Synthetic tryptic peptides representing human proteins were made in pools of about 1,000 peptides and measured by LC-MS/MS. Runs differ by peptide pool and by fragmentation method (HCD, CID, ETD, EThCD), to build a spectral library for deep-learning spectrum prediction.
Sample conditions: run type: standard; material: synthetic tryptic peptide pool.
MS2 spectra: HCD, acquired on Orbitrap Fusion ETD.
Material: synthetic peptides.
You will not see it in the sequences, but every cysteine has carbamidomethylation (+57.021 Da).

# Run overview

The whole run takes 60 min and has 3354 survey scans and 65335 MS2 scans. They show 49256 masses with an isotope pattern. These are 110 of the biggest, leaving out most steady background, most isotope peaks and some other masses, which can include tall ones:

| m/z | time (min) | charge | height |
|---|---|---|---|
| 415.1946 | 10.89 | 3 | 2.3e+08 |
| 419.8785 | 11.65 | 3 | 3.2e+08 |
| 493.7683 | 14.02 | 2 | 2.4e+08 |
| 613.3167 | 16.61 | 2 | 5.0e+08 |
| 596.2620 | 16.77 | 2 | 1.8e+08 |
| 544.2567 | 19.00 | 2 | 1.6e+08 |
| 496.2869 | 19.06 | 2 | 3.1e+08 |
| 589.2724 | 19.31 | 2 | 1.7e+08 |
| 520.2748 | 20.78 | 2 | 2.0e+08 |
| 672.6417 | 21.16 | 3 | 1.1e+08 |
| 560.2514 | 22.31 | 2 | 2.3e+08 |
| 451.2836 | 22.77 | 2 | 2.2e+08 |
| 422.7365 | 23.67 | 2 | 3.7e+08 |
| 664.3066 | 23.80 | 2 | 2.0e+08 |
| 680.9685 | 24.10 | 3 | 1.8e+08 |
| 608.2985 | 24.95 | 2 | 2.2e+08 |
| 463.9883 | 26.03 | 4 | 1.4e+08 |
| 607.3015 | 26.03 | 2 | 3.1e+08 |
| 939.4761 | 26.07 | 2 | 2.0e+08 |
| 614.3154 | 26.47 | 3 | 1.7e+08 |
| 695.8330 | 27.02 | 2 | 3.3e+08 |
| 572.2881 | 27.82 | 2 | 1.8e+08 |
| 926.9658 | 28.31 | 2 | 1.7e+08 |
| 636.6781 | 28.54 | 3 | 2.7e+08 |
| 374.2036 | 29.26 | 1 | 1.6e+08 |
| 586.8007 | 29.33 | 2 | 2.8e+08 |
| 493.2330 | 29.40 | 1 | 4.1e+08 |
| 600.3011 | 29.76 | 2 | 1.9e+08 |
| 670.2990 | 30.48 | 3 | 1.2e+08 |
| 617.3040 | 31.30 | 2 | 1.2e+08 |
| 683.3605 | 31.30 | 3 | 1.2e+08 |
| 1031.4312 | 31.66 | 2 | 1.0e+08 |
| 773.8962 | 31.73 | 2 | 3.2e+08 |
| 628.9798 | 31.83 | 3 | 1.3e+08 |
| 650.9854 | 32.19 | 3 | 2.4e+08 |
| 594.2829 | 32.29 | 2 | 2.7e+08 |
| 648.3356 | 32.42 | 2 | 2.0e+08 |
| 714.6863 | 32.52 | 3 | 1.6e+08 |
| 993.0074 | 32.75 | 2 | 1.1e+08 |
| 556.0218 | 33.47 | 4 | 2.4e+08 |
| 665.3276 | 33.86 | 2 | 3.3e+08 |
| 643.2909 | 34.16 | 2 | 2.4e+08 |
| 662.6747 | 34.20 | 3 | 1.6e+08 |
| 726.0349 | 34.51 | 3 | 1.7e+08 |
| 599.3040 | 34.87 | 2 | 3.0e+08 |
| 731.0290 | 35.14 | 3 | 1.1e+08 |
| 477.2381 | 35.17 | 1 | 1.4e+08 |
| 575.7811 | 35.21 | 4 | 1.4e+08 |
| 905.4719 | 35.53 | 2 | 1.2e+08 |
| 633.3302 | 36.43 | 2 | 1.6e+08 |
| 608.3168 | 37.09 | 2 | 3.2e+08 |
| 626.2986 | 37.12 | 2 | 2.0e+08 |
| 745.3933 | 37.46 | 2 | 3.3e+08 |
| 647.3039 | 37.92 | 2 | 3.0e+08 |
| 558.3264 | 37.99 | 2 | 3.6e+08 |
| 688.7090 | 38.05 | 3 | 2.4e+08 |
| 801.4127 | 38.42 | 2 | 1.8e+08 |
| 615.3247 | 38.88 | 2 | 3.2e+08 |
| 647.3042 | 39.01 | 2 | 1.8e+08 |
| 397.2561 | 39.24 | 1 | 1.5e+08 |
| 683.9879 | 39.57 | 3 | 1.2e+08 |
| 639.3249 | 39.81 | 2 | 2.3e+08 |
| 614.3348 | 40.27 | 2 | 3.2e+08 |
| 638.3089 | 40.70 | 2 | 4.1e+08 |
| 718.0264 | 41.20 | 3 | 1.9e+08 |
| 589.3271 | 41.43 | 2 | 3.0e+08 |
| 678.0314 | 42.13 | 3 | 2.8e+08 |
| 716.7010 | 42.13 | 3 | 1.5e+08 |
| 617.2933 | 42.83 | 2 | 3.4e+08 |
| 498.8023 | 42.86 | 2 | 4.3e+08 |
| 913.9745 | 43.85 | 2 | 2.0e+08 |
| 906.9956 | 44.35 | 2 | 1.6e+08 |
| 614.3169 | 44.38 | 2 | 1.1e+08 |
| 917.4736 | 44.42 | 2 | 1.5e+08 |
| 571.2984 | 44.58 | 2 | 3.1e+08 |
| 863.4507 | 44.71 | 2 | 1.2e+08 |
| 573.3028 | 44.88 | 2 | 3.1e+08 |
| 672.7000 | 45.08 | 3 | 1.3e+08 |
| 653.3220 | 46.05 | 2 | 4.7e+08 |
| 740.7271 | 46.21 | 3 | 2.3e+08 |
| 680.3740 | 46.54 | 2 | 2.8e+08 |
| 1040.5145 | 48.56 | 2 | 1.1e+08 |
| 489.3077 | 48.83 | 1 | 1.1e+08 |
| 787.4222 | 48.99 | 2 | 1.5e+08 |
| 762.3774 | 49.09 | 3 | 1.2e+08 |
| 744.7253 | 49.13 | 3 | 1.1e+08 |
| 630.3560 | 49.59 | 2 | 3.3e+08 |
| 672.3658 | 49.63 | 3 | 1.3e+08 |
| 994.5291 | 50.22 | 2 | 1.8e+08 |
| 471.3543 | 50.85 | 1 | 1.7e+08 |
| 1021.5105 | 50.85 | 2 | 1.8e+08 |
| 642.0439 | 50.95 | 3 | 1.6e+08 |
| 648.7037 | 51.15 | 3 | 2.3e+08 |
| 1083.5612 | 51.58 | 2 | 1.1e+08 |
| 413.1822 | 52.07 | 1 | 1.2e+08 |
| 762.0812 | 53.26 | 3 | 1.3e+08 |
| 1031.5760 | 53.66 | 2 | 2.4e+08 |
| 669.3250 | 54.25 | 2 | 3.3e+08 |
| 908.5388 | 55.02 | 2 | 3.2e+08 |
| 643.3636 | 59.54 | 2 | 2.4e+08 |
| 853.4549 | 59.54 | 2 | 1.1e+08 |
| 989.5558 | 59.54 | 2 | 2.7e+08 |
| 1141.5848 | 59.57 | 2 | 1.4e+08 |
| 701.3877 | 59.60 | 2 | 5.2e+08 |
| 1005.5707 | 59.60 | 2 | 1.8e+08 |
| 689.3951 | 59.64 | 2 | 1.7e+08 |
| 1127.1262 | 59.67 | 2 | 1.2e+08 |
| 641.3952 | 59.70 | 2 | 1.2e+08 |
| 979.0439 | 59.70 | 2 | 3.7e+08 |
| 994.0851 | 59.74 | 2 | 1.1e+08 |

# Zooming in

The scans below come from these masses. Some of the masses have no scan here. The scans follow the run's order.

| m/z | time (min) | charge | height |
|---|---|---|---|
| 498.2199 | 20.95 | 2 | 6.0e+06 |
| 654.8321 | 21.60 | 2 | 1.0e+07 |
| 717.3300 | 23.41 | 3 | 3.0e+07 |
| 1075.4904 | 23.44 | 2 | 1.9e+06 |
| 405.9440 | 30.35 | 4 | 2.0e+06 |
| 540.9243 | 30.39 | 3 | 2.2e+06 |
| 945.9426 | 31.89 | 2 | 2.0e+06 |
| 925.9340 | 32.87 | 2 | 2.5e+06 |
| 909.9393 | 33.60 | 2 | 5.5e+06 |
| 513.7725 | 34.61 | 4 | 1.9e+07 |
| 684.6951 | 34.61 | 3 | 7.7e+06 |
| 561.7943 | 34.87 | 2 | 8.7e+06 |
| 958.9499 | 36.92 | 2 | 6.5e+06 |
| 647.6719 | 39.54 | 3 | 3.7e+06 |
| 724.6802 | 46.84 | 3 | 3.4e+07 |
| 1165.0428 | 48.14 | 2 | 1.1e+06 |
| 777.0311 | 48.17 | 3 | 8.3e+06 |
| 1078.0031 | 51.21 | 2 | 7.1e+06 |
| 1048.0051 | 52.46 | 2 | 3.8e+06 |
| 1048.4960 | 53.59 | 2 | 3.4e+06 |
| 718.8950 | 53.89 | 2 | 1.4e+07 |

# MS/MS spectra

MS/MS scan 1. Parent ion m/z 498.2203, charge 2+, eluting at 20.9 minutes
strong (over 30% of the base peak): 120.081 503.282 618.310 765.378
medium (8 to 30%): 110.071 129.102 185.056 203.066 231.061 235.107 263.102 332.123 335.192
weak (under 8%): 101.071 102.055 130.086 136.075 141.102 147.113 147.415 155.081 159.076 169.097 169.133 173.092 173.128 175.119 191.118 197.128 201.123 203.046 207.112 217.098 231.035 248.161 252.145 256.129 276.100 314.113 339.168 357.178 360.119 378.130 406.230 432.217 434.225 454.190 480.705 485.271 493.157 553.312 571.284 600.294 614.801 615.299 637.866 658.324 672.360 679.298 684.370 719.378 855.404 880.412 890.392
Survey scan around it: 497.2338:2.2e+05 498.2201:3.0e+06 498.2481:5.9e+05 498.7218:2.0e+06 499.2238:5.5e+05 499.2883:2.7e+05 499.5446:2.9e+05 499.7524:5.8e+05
What each peak is:
ion	m/z
y1+	147.113
y2+	248.161
y3+	335.192
y4+	406.230
y5+	503.282
y5++	252.145
y6+	618.310
y7+	765.378
y8+	880.412
b2+	231.061
b3+	378.130
b4+	493.157
y1-H2O+	129.102
y1-NH3+	130.086
y5-H2O+	485.271
y6-H2O+	600.294
b3-H2O+	360.119
a2+	203.066
PA-CO internal	141.102
AS internal	159.076
PA internal	169.097
DF-CO internal	235.107
PAS internal	256.129
DF internal	263.102
PAST internal	357.178
immonium F	120.081
Match: DDFDPASTK
Reliability: 99%

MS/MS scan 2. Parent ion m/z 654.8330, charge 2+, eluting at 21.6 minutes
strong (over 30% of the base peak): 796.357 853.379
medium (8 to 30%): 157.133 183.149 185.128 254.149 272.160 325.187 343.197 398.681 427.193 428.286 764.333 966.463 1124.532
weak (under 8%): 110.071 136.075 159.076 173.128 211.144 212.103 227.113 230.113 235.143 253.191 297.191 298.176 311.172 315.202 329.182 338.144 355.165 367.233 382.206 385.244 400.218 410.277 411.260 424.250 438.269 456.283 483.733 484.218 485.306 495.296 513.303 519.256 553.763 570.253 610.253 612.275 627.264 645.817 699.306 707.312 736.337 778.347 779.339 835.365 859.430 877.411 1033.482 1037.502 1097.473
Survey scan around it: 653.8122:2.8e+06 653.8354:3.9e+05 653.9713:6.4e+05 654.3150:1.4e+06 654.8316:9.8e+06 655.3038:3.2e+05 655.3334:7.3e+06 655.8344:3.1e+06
What each peak is:
ion	m/z
y2+	227.113
y4+	484.218
y5+	612.275
y6+	699.306
y7+	796.357
y7++	398.681
y8+	853.379
y8++	427.193
y9+	966.463
y9++	483.733
y10+	1037.502
y10++	519.256
y11+	1124.532
b2+	185.128
b3+	272.160
b4+	343.197
b5+	456.283
b6+	513.303
y3-NH3+	338.144
y7-H2O+	778.347
y8-H2O+	835.365
y11-H2O++	553.763
b3-H2O+	254.149
b4-H2O+	325.187
b5-H2O+	438.269
b6-H2O+	495.296
a2+	157.133
a4+	315.202
a5+	428.286
a6+	485.306
AS internal	159.076
ASA-H2O internal	212.103
ASA internal	230.113
SALG internal	329.182
PSQEQ internal	570.253
PSQEQH internal	707.312
immonium H	110.071
y7-H2O+ M+1	779.339
Match: LASALGPSQEQHA
Reliability: 99%

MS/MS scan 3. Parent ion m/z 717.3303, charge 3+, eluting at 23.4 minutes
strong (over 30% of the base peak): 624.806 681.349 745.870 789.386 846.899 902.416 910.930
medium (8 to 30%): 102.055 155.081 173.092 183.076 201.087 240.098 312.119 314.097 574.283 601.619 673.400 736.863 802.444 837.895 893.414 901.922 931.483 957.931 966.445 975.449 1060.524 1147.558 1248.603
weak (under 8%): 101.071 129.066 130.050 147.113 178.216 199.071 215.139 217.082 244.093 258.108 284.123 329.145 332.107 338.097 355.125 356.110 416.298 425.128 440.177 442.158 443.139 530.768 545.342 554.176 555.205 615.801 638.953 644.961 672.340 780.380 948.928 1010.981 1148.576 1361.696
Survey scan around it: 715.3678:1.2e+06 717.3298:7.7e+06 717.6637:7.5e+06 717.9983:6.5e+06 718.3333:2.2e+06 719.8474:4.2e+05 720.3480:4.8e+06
What each peak is:
ion	m/z
y1+	147.113
y3+	416.298
y4+	545.342
y5+	673.400
y6+	802.444
y7+	931.483
y8+	1060.524
y8++	530.768
y9+	1147.558
y9++	574.283
y10+	1248.603
y10++	624.806
y11+	1361.696
y11++	681.349
y12++	745.870
y13++	789.386
y14++	846.899
y15++	910.930
y16++	975.449
b2+	201.087
y10-H2O++	615.801
y11-H2O++	672.340
y12-H2O++	736.863
y13-H2O++	780.380
y14-H2O++	837.895
y15-H2O++	901.922
y15-NH3++	902.416
y16-H2O++	966.445
b2-H2O+	183.076
b3-H2O+	312.119
b4-H2O+	440.177
b5-H2O+	555.205
a1+	102.055
a2+	173.092
SE-H2O internal	199.071
LT internal	215.139
SE internal	217.082
EQ-H2O internal	240.098
QD internal	244.093
EQ internal	258.108
DSE-H2O internal	314.097
AEQ internal	329.145
DSE internal	332.107
immonium Q	101.071
y9+ M+1	1148.576
Match: EAEQDSELTSEEEQERLK
Reliability: 99%

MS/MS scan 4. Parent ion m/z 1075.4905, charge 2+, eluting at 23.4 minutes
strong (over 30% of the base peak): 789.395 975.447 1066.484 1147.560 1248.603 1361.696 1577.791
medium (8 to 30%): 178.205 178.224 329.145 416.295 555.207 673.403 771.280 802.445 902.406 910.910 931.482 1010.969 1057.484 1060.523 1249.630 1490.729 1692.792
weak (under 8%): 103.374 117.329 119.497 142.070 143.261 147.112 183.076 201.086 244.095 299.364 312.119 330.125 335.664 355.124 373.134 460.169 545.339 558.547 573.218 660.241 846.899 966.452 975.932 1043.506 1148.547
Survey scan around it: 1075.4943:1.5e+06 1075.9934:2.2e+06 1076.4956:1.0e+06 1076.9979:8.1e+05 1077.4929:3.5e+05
The same neutral mass as scan 3, at another charge and at about the same time. Recurring here: scan 3's y8+, y9+, y10+, y11+, y13++, y14++, y15++ and y16++.
What each peak is:
ion	m/z
y1+	147.112
y3+	416.295
y4+	545.339
y5+	673.403
y6+	802.445
y7+	931.482
y8+	1060.523
y9+	1147.560
y10+	1248.603
y11+	1361.696
y12+	1490.729
y13+	1577.791
y13++	789.395
y14+	1692.792
y14++	846.899
y15++	910.910
y16++	975.447
y17++	1010.969
b2+	201.086
b3+	330.125
b5+	573.218
b6+	660.241
y8-NH3+	1043.506
y16-H2O++	966.452
b2-H2O+	183.076
b3-H2O+	312.119
b5-H2O+	555.207
b7-H2O+	771.280
precursor-H2O++	1066.484
QD internal	244.095
AEQ internal	329.145
EQD-H2O internal	355.124
EQD internal	373.134
EQDS internal	460.169
y16++ M+1	975.932
y9+ M+1	1148.547
Match: EAEQDSELTSEEEQERLK
Reliability: 99%

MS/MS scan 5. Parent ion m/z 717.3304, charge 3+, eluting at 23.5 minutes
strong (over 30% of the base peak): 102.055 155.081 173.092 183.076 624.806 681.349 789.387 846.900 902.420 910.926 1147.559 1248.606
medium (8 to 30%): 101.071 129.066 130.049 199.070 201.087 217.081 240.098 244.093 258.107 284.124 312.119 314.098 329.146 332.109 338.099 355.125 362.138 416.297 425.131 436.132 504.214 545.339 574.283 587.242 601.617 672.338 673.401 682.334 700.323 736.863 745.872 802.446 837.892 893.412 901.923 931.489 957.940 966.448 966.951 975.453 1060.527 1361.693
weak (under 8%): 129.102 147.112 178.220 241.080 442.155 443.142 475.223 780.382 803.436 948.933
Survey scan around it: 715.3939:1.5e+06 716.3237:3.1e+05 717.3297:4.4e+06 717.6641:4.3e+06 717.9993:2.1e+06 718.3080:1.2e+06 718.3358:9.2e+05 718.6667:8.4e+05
The same precursor as scan 3 and at about the same time. Recurring here: scan 3's y10++, y11+, y11++, y12++, y13++, y14++, y15++ and y16++.
What each peak is:
ion	m/z
y1+	147.112
y3+	416.297
y4+	545.339
y5+	673.401
y6+	802.446
y7+	931.489
y8+	1060.527
y9+	1147.559
y9++	574.283
y10+	1248.606
y10++	624.806
y11+	1361.693
y11++	681.349
y12++	745.872
y13++	789.387
y14++	846.900
y15++	910.926
y16++	975.453
b2+	201.087
y1-H2O+	129.102
y11-H2O++	672.338
y12-H2O++	736.863
y13-H2O++	780.382
y14-H2O++	837.892
y15-H2O++	901.923
y15-NH3++	902.420
y16-H2O++	966.448
b2-H2O+	183.076
b3-H2O+	312.119
a1+	102.055
a2+	173.092
SE-H2O internal	199.070
SE internal	217.081
EQ-H2O internal	240.098
QD internal	244.093
EQ internal	258.107
DSE-H2O internal	314.098
AEQ internal	329.146
DSE internal	332.109
immonium Q	101.071
y6+ M+1	803.436
y16-H2O++ M+1	966.951
Match: EAEQDSELTSEEEQERLK
Reliability: 99%

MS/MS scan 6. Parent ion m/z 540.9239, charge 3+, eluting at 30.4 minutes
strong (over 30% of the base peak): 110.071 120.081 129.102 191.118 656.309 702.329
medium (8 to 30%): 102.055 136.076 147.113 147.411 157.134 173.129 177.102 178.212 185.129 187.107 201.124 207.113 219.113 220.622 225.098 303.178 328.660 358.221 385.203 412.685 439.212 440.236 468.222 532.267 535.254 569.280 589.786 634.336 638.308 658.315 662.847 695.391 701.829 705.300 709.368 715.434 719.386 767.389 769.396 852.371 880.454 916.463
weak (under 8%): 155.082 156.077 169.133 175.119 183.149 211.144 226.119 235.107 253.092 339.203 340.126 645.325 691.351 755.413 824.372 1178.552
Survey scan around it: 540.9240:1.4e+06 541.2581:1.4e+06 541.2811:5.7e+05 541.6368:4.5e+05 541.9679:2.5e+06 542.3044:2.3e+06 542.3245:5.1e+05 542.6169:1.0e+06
What each peak is:
ion	m/z
y1+	175.119
y2+	303.178
y3+	440.236
y3++	220.622
y4+	569.280
y5+	656.309
y5++	328.660
y6+	769.396
y6++	385.203
y7+	916.463
y8++	532.267
y9+	1178.552
y9++	589.786
y10++	658.315
y10+++	439.212
y11++	701.829
y11+++	468.222
b2+	219.113
b6+	705.300
b7+	852.371
y5-H2O+	638.308
a2+	191.118
a7+	824.372
precursor-NH3+++	535.254
LS-CO internal	173.129
LS internal	201.124
FS-CO internal	207.113
SH internal	225.098
FS internal	235.107
HD internal	253.092
SHD internal	340.126
immonium E	102.055
immonium H	110.071
immonium F	120.081
y11++ M+1	702.329
Match: AFSHDFFLSEHQR
Reliability: 99%

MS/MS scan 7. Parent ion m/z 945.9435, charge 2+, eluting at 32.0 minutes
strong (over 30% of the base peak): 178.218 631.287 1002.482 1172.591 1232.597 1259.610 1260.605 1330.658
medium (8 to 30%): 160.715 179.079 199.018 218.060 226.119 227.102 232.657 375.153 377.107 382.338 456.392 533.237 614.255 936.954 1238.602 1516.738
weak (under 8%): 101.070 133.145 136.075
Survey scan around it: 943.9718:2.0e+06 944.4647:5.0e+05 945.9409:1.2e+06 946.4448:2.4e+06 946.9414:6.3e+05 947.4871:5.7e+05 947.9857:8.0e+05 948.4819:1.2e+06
What each peak is:
ion	m/z
y6+	631.287
y9+	1002.482
y11+	1172.591
y12+	1259.610
y13+	1330.658
y14+	1516.738
b4+	375.153
b12+	1260.605
b6-H2O+	614.255
a12+	1232.597
GC internal	218.060
QP internal	226.119
immonium Q	101.070
Match: ASDTWASGIRSQPQGCLG
Reliability: 90%

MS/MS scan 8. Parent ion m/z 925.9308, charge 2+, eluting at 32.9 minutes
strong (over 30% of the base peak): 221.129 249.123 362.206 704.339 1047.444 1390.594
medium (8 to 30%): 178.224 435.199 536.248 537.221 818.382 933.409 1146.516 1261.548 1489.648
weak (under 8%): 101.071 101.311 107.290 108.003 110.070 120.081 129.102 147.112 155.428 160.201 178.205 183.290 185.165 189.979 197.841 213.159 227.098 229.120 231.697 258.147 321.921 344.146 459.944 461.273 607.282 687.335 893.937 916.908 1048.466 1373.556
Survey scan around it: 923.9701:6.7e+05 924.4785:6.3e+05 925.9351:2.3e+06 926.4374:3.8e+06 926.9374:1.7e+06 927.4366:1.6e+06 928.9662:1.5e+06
What each peak is:
ion	m/z
y1+	147.112
y3+	435.199
y4+	536.248
y5+	607.282
y6+	704.339
y7+	818.382
y8+	933.409
y9+	1047.444
y10+	1146.516
y11+	1261.548
y12+	1390.594
y13+	1489.648
b2+	249.123
b3+	362.206
b4+	461.273
y1-H2O+	129.102
y2-NH3+	258.147
y12-NH3+	1373.556
b6-H2O+	687.335
a2+	221.129
IV-CO internal	185.165
IV internal	213.159
VE internal	229.120
VED internal	344.146
immonium Q	101.071
immonium F	120.081
Match: TFIVEDVNDNPATCQK
Reliability: 99%

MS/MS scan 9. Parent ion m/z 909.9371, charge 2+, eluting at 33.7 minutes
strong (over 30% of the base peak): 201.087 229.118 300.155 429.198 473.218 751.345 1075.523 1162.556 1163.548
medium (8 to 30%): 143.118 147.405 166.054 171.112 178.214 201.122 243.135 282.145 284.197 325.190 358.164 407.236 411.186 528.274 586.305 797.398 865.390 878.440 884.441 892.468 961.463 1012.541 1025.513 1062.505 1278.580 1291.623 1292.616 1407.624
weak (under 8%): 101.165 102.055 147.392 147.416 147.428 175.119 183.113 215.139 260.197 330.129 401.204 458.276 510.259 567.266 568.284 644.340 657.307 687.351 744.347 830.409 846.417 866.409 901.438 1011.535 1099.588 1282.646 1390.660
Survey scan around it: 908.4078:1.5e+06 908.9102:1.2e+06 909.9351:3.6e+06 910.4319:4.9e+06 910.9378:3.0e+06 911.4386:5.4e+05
What each peak is:
ion	m/z
y1+	166.054
y3+	407.236
y4+	567.266
y6+	751.345
y7+	865.390
y9+	1075.523
y10+	1162.556
y11+	1291.623
y12+	1390.660
b2+	229.118
b3+	300.155
b4+	429.198
b5+	528.274
b6+	657.307
b7+	744.347
y2-CH4SO+	215.139
y6-CH4SO+	687.351
y8-NH3+	961.463
y9-CH4SO+	1011.535
b3-H2O+	282.145
b4-H2O+	411.186
b5-H2O+	510.259
a1+	102.055
a2+	201.122
a4+	401.204
precursor-NH3++	901.438
VA-CO internal	143.118
VA internal	171.112
AE internal	201.087
PLN internal	325.190
EVE internal	358.164
PSCK internal	473.218
PSCKI internal	586.305
y10+ M+1	1163.548
y11+ M+1	1292.616
Match: EVAEVESPLNPSCKIM[+15.9949]
Reliability: 99%

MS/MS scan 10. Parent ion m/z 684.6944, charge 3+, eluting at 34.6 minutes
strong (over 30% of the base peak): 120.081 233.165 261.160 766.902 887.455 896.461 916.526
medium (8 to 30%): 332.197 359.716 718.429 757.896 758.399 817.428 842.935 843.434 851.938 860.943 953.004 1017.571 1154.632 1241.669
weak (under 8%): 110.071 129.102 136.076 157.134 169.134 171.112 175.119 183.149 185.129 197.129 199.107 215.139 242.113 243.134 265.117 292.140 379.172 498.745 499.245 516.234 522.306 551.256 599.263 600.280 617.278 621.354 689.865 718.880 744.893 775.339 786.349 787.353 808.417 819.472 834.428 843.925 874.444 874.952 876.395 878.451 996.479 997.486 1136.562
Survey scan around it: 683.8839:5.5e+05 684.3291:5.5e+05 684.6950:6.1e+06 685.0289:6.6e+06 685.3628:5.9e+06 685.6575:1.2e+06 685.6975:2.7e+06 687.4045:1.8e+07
What each peak is:
ion	m/z
y1+	175.119
y4+	522.306
y6+	718.429
y6++	359.716
y7+	819.472
y8+	916.526
y9+	1017.571
y10+	1154.632
y11+	1241.669
y12++	689.865
y14++	766.902
y15++	817.428
y16++	860.943
y17++	896.461
y18++	953.004
b2+	261.160
b3+	332.197
y14-H2O++	757.896
y15-H2O++	808.417
y16-H2O++	851.938
y17-H2O++	887.455
a2+	233.165
LA-CO internal	157.134
PV-CO internal	169.134
TP-CO internal	171.112
LA internal	185.129
PV internal	197.129
TP internal	199.107
PGH internal	292.140
PGHS internal	379.172
PGHSH internal	516.234
PGHSHT internal	617.278
immonium H	110.071
immonium F	120.081
y14-H2O++ M+1	758.399
Match: FLASTPGHSHTPTPVSLFR
Reliability: 99%

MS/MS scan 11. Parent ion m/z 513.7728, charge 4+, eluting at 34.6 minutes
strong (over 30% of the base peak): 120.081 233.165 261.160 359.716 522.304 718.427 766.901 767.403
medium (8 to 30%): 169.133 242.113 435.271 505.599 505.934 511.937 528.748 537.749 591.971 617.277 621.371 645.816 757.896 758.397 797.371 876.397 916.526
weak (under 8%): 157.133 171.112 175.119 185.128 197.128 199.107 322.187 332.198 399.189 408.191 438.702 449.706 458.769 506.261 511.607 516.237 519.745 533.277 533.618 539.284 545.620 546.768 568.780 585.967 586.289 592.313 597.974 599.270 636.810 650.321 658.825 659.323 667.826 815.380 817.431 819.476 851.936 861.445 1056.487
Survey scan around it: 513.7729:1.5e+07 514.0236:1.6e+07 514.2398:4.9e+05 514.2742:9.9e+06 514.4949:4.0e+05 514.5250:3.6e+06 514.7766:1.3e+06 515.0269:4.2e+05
The same neutral mass as scan 10, in a different charge state and at about the same time. Shared peaks include scan 10's y1+, y4+, y6+, y6++, y7+, y8+, y14++ and y15++.
What each peak is:
ion	m/z
y1+	175.119
y2+	322.187
y3+	435.271
y4+	522.304
y5+	621.371
y6+	718.427
y6++	359.716
y7+	819.476
y8+	916.526
y8++	458.769
y14++	766.901
y14+++	511.607
y15++	817.431
y17+++	597.974
b2+	261.160
b3+	332.198
b11++	568.780
b13++	667.826
y14-H2O++	757.896
y14-NH3++	758.397
y16-H2O++	851.936
b13-H2O++	658.825
a2+	233.165
LA-CO internal	157.133
PV-CO internal	169.133
TP-CO internal	171.112
LA internal	185.128
PV internal	197.128
TP internal	199.107
PGHSH internal	516.237
PGHSHT internal	617.277
immonium F	120.081
y14+++ M+1	511.937
b13-H2O++ M+1	659.323
y14++ M+1	767.403
Match: FLASTPGHSHTPTPVSLFR
Reliability: 99%

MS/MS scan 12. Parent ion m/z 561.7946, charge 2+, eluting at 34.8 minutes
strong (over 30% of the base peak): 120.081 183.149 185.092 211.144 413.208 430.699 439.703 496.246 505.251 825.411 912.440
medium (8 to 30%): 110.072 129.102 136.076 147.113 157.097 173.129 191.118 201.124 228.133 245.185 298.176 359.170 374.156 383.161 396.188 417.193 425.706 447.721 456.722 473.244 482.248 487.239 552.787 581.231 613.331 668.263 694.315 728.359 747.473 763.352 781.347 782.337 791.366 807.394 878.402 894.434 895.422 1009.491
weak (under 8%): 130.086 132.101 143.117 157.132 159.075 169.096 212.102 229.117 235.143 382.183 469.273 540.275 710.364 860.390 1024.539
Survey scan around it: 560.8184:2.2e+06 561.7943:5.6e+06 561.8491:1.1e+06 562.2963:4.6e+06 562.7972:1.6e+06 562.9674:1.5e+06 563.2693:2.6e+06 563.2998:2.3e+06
What each peak is:
ion	m/z
y1+	132.101
y2+	245.185
y4+	469.273
y6+	613.331
y7+	728.359
y8+	825.411
y8++	413.208
y9+	912.440
y9++	456.722
y10+	1009.491
y10++	505.251
b2+	211.144
b3+	298.176
b8+	791.366
b8++	396.188
b9+	878.402
b9++	439.703
b10++	496.246
y8-H2O+	807.394
y9-H2O+	894.434
y9-H2O++	447.721
b9-H2O+	860.390
b9-H2O++	430.699
b10-H2O++	487.239
a2+	183.149
precursor-H2O++	552.787
PS-CO internal	157.097
SL-CO internal	173.129
PS internal	185.092
SL internal	201.124
PDSGHS internal	581.231
immonium H	110.072
Match: LPSPDSGHSLL
Reliability: 99%

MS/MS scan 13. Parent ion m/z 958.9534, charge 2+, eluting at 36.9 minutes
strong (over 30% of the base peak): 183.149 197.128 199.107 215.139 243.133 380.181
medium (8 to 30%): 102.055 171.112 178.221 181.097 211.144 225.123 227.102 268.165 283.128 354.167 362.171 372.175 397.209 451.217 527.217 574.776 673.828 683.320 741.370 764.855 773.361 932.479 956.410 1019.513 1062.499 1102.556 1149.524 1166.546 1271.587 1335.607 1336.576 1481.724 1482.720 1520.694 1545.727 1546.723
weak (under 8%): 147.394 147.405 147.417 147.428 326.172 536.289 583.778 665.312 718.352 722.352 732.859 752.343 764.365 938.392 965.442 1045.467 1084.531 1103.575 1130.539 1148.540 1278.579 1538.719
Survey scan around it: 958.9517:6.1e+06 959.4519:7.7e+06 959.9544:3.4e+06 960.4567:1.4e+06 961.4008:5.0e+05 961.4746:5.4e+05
What each peak is:
ion	m/z
y2+	283.128
y3+	380.181
y4+	527.217
y8+	965.442
y9+	1062.499
y10+	1149.524
y11+	1278.579
y12+	1335.607
y14+	1545.727
y14++	773.361
b2+	243.133
b3+	372.175
y3-H2O+	362.171
y12-CH4SO+	1271.587
y14-CH4SO+	1481.724
y14-CH4SO++	741.370
y14-H2O++	764.365
b2-H2O+	225.123
b3-H2O+	354.167
b4-H2O+	451.217
a1+	102.055
a2+	215.139
LG internal	171.112
PT-H2O internal	181.097
PL-CO internal	183.149
PT internal	199.107
PL internal	211.144
EP internal	227.102
PLG internal	268.165
EPLG internal	397.209
PHTLS internal	536.289
PHTLSM[+15.9949] internal	683.320
y14-CH4SO+ M+1	1482.720
y14+ M+1	1546.723
Match: ELEPLGESPHTLSM[+15.9949]PTY
Reliability: 99%

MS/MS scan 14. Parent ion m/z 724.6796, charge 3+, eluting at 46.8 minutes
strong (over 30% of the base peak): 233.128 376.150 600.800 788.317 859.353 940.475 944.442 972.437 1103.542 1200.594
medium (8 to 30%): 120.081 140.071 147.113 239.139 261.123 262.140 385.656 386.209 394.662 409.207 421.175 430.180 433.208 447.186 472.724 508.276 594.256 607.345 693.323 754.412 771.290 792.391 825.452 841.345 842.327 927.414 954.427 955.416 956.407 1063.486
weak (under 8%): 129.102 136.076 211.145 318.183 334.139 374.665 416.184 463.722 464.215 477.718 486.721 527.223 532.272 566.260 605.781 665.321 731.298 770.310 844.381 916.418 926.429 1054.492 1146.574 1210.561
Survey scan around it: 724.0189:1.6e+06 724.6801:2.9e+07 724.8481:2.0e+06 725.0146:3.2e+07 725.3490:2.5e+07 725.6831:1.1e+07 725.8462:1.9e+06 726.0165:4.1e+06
What each peak is:
ion	m/z
y1+	147.113
y2+	262.140
y3+	409.207
y4+	508.276
y5+	607.345
y6+	754.412
y7+	825.452
y8+	940.475
y9+	1103.542
y10+	1200.594
y10++	600.800
b7+	788.317
b7++	394.662
b8+	859.353
b8++	430.180
b9+	972.437
b9++	486.721
y1-H2O+	129.102
b5-NH3+	527.223
b7-H2O+	770.310
b7-NH3+	771.290
b7-H2O++	385.656
b8-H2O+	841.345
b8-NH3+	842.327
b8-H2O++	421.175
b9-H2O+	954.427
b9-NH3+	955.416
b9-H2O++	477.718
a9+	944.442
LP internal	211.145
PY-CO internal	233.128
PY internal	261.123
AFV internal	318.183
DAF internal	334.139
PYD internal	376.150
SGRD internal	416.184
DAFV internal	433.208
PYDA internal	447.186
PYDAF internal	594.256
PYDAFV internal	693.323
immonium F	120.081
immonium Y	136.076
b9-NH3+ M+1	956.407
Match: QSGRDEDALPYDAFVVFDK
Reliability: 99%

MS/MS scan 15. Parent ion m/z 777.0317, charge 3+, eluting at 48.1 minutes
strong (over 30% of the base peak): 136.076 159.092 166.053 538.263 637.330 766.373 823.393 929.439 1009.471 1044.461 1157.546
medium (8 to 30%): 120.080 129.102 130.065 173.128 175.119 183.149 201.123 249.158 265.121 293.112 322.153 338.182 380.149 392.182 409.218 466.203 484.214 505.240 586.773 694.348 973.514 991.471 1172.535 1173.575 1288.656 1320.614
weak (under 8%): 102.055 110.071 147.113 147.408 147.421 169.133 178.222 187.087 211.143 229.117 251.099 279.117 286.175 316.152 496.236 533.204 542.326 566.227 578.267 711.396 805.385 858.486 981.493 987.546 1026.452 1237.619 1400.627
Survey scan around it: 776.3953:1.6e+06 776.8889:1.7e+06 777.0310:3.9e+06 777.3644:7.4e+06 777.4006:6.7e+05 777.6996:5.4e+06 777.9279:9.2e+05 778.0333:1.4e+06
What each peak is:
ion	m/z
y1+	175.119
y2+	338.182
y3+	409.218
y4+	538.263
y5+	637.330
y6+	766.373
y7+	929.439
y8+	1044.461
y9+	1157.546
y10+	1320.614
b5+	484.214
b7+	694.348
b8+	823.393
b9+	1009.471
b9++	505.240
b10+	1172.535
b10++	586.773
y8-H2O+	1026.452
b5-H2O+	466.203
b8-H2O+	805.385
b9-H2O++	496.236
PI-CO internal	183.149
LD-CO internal	201.123
PI internal	211.143
LD internal	229.117
YE-CO internal	265.121
YE internal	293.112
YLD internal	392.182
WYLD internal	578.267
immonium E	102.055
immonium H	110.071
immonium Y	136.076
immonium W	159.092
Match: ASHSTPIEWYLDYEVEAYR
Reliability: 99%

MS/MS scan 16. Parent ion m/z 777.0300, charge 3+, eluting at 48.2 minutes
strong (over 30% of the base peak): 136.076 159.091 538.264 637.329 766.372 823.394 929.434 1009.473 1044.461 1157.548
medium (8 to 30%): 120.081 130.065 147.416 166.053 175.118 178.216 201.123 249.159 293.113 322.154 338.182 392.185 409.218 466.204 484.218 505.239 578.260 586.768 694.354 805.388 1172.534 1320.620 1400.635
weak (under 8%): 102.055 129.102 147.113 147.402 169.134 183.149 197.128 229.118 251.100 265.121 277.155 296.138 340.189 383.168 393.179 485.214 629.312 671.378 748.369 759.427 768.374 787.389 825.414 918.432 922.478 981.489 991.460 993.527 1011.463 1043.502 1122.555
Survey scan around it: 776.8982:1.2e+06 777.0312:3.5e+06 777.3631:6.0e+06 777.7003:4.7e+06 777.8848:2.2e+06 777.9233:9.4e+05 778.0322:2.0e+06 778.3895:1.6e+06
The same precursor as scan 15 and at about the same time. Shared peaks include scan 15's y3+, y4+, y5+, y6+, y7+, y8+, y9+ and y10+.
What each peak is:
ion	m/z
y1+	175.118
y2+	338.182
y3+	409.218
y4+	538.264
y5+	637.329
y6+	766.372
y7+	929.434
y8+	1044.461
y9+	1157.548
y10+	1320.620
b3+	296.138
b4+	383.168
b5+	484.218
b7+	694.354
b8+	823.394
b9+	1009.473
b9++	505.239
b10+	1172.534
b10++	586.768
b12+	1400.635
y6-H2O+	748.369
b5-H2O+	466.204
b8-H2O+	805.388
b9-H2O+	991.460
a9+	981.489
LD-CO internal	201.123
LD internal	229.118
YL-CO internal	249.159
YE-CO internal	265.121
YL internal	277.155
YE internal	293.113
PIE internal	340.189
YLD internal	392.185
WYLD internal	578.260
immonium E	102.055
immonium Y	136.076
immonium W	159.091
b5+ M+1	485.214
Match: ASHSTPIEWYLDYEVEAYR
Reliability: 99%

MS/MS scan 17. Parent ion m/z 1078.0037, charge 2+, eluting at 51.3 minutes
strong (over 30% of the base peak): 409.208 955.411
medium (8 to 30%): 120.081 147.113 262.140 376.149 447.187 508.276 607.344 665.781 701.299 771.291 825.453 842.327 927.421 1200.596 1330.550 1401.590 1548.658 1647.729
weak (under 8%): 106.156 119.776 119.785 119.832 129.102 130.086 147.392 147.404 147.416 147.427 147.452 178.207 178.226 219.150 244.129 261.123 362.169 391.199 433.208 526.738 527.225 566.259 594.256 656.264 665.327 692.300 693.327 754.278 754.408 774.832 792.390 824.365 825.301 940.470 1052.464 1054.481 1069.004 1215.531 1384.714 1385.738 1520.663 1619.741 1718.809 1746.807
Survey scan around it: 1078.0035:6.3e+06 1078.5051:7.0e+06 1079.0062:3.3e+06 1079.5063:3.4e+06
Against scan 14, this peptide measures about 17.02 Da lighter. Shared peaks include that scan's y2+, y3+, y4+, y5+, y6+, y7+, y8+ and y10+. Moved by the same mass: scan 14's b7+ to 771.291, b8+ to 842.327, b9+ to 955.411.
What each peak is:
ion	m/z
y1+	147.113
y2+	262.140
y3+	409.208
y4+	508.276
y5+	607.344
y6+	754.408
y7+	825.453
y8+	940.470
y10+	1200.596
y12+	1384.714
b5+	527.225
b6+	656.264
b7+	771.291
b8+	842.327
b9+	955.411
b10+	1052.464
b10++	526.738
b11+	1215.531
b12+	1330.550
b12++	665.781
b13+	1401.590
b13++	701.299
b14+	1548.658
b14++	774.832
b15+	1647.729
b15++	824.365
b16+	1746.807
y1-H2O+	129.102
y1-NH3+	130.086
y2-H2O+	244.129
y3-H2O+	391.199
b8-NH3+	825.301
b13-H2O++	692.300
a9+	927.421
a14+	1520.663
a15+	1619.741
a16+	1718.809
precursor-H2O++	1069.004
PY internal	261.123
VFD internal	362.169
PYD internal	376.149
DAFV internal	433.208
PYDA internal	447.187
PYDAF internal	594.256
PYDAFV internal	693.327
immonium F	120.081
y12+ M+1	1385.738
Match: [-17.0265]-QSGRDEDALPYDAFVVFDK
Reliability: 99%

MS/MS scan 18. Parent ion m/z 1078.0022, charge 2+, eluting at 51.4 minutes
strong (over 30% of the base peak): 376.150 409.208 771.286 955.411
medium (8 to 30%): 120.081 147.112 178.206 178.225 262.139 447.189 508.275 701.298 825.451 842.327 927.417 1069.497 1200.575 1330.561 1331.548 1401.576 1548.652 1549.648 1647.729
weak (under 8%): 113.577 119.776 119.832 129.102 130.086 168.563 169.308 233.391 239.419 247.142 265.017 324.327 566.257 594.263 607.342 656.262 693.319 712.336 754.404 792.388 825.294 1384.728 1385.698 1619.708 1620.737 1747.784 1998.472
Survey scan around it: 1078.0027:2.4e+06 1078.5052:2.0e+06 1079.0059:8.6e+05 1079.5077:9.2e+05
The same precursor as scan 17 and at about the same time. Recurring here: that scan's y2+, y3+, y4+, y5+, y6+, y7+, y10+ and y12+.
What each peak is:
ion	m/z
y1+	147.112
y2+	262.139
y3+	409.208
y4+	508.275
y5+	607.342
y6+	754.404
y7+	825.451
y10+	1200.575
y12+	1384.728
b6+	656.262
b7+	771.286
b8+	842.327
b9+	955.411
b12+	1330.561
b13+	1401.576
b13++	701.298
b14+	1548.652
b15+	1647.729
y1-H2O+	129.102
y1-NH3+	130.086
b8-NH3+	825.294
a9+	927.417
precursor-NH3++	1069.497
FV internal	247.142
PYD internal	376.150
PYDA internal	447.189
PYDAF internal	594.263
PYDAFV internal	693.319
immonium F	120.081
b12+ M+1	1331.548
b14+ M+1	1549.648
Match: [-17.0265]-QSGRDEDALPYDAFVVFDK
Reliability: 99%

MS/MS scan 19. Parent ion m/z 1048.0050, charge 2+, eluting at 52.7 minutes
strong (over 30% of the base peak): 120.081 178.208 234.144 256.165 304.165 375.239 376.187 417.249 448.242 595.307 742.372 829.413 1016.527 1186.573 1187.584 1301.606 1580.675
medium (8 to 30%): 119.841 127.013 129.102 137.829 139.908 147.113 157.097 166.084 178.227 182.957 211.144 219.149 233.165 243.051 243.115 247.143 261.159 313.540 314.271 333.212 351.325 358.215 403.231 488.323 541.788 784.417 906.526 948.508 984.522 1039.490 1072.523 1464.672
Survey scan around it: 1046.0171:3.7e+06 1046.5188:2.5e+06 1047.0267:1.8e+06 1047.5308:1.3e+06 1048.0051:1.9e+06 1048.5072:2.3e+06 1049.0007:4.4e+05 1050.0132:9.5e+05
What each peak is:
ion	m/z
y1+	147.113
y2+	234.144
y3+	333.212
y4+	448.242
y5+	595.307
y6+	742.372
y7+	829.413
y10+	1072.523
y11+	1186.573
y12+	1301.606
y13+	1464.672
b2+	157.097
b3+	256.165
b4+	403.231
a2+	129.102
a4+	375.239
precursor-NH3++	1039.490
VF-CO internal	219.149
FL-CO internal	233.165
VF internal	247.143
FL internal	261.159
GVF internal	304.165
FLD internal	376.187
GVFL internal	417.249
immonium F	120.081
y11+ M+1	1187.584
Match: VGVFLDYDNGSVSFFDVSK
Reliability: 99%

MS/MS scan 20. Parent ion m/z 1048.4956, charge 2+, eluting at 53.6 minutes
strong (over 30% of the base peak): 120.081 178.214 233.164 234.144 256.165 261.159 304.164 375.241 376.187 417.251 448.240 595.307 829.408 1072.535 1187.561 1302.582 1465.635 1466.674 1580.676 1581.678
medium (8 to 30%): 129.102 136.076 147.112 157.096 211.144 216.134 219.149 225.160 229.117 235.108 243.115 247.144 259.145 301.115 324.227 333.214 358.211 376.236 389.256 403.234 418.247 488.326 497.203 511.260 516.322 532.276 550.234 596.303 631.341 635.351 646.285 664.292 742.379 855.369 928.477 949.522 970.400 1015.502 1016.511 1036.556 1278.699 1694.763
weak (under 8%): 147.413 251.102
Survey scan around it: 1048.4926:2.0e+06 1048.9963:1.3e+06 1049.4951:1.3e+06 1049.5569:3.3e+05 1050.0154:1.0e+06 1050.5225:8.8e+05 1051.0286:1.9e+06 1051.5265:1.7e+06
Relative to scan 19, the neutral mass is about 0.98 Da heavier. The peaks in common include that scan's y1+, y2+, y3+, y4+, y5+, y6+, y7+ and y10+. Moved by the same mass: that scan's y11+ to 1187.561, y12+ to 1302.582, y13+ to 1465.635.
What each peak is:
ion	m/z
y1+	147.112
y2+	234.144
y3+	333.214
y4+	448.240
y5+	595.307
y6+	742.379
y7+	829.408
y8+	928.477
y9+	1015.502
y10+	1072.535
y11+	1187.561
y12+	1302.582
y13+	1465.635
y14+	1580.676
b2+	157.096
b3+	256.165
b4+	403.234
b5+	516.322
b6+	631.341
y2-H2O+	216.134
a2+	129.102
a4+	375.241
a5+	488.326
VF-CO internal	219.149
LD internal	229.117
FL-CO internal	233.164
SF internal	235.108
VF internal	247.144
FL internal	261.159
GVF internal	304.164
FLD internal	376.187
GVFL internal	417.251
SFFD internal	497.203
immonium F	120.081
immonium Y	136.076
y5+ M+1	596.303
y9+ M+1	1016.511
y14+ M+1	1581.678
Match: VGVFLDYDN[+0.9840]GSVSFFDVSK
Reliability: 99%

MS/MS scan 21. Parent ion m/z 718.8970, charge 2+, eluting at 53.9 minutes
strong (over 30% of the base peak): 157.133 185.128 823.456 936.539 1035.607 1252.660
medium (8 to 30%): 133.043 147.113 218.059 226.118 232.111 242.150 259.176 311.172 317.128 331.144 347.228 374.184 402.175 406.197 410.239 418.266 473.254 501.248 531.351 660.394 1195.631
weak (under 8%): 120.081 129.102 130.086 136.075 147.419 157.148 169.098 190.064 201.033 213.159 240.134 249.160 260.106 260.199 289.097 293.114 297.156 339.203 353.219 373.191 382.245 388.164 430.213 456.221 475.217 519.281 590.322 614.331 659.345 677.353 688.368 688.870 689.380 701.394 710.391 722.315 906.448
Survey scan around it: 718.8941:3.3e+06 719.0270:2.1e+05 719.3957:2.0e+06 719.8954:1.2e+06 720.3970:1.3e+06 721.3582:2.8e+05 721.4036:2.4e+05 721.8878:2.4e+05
What each peak is:
ion	m/z
y1+	147.113
y2+	260.199
y3+	347.228
y4+	418.266
y5+	531.351
y6+	660.394
y7+	823.456
y8+	936.539
y9+	1035.607
y10+	1195.631
y11+	1252.660
b2+	185.128
b3+	242.150
b5+	501.248
b6+	614.331
y1-H2O+	129.102
y1-NH3+	130.086
a2+	157.133
a5+	473.254
GC-CO internal	190.064
VL internal	213.159
GC internal	218.059
CV-CO internal	232.111
CV internal	260.106
YE internal	293.114
GCV internal	317.128
LGC internal	331.144
CVL internal	373.191
LYE internal	406.197
LGCV internal	430.213
LYEL internal	519.281
immonium C(cam)	133.043
immonium Y	136.075
Match: ALGCVLYELASLK
Reliability: 99%

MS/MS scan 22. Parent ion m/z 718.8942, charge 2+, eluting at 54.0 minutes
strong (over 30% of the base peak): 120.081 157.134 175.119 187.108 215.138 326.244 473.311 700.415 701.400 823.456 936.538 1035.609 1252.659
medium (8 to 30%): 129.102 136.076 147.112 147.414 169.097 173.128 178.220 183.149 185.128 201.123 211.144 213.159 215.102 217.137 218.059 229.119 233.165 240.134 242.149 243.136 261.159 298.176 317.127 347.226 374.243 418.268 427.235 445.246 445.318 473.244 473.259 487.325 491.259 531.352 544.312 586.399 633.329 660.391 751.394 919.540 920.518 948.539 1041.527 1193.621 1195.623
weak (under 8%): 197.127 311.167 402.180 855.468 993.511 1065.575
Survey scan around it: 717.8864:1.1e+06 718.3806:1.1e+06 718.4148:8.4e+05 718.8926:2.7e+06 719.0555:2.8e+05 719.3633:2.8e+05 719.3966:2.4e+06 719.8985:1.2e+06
The same precursor as scan 21 and at about the same time. Recurring here: scan 21's y4+, y5+, y6+, y7+, y8+, y9+, y10+ and y11+.
What each peak is:
ion	m/z
y1+	147.112
y3+	347.226
y4+	418.268
y5+	531.352
y6+	660.391
y7+	823.456
y8+	936.538
y9+	1035.609
y10+	1195.623
y11+	1252.659
b2+	185.128
b3+	242.149
b4+	402.180
y1-H2O+	129.102
a2+	157.134
GCV internal	317.127
immonium Y	136.076
Match: ALGCVLYELASLK
Reliability: 99%

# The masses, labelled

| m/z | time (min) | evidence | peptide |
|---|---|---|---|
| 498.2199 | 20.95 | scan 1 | DDFDPASTK |
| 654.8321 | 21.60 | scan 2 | LASALGPSQEQHA |
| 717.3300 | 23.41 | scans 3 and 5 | EAEQDSELTSEEEQERLK |
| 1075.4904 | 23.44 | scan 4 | EAEQDSELTSEEEQERLK |
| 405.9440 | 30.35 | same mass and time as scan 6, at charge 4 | AFSHDFFLSEHQR |
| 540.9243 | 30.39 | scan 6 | AFSHDFFLSEHQR |
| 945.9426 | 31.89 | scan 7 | ASDTWASGIRSQPQGCLG |
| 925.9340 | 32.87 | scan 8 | TFIVEDVNDNPATCQK |
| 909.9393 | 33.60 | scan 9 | EVAEVESPLNPSCKIM[+15.9949] |
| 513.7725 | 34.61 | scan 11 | FLASTPGHSHTPTPVSLFR |
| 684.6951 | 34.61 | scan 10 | FLASTPGHSHTPTPVSLFR |
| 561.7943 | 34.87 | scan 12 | LPSPDSGHSLL |
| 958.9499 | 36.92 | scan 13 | ELEPLGESPHTLSM[+15.9949]PTY |
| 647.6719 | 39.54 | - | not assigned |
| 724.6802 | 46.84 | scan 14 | QSGRDEDALPYDAFVVFDK |
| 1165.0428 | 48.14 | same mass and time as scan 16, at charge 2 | ASHSTPIEWYLDYEVEAYR |
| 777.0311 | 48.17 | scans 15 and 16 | ASHSTPIEWYLDYEVEAYR |
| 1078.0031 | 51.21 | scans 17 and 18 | [-17.0265]-QSGRDEDALPYDAFVVFDK |
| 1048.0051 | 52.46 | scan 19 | VGVFLDYDNGSVSFFDVSK |
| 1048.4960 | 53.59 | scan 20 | VGVFLDYDN[+0.9840]GSVSFFDVSK |
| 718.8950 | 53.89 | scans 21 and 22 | ALGCVLYELASLK |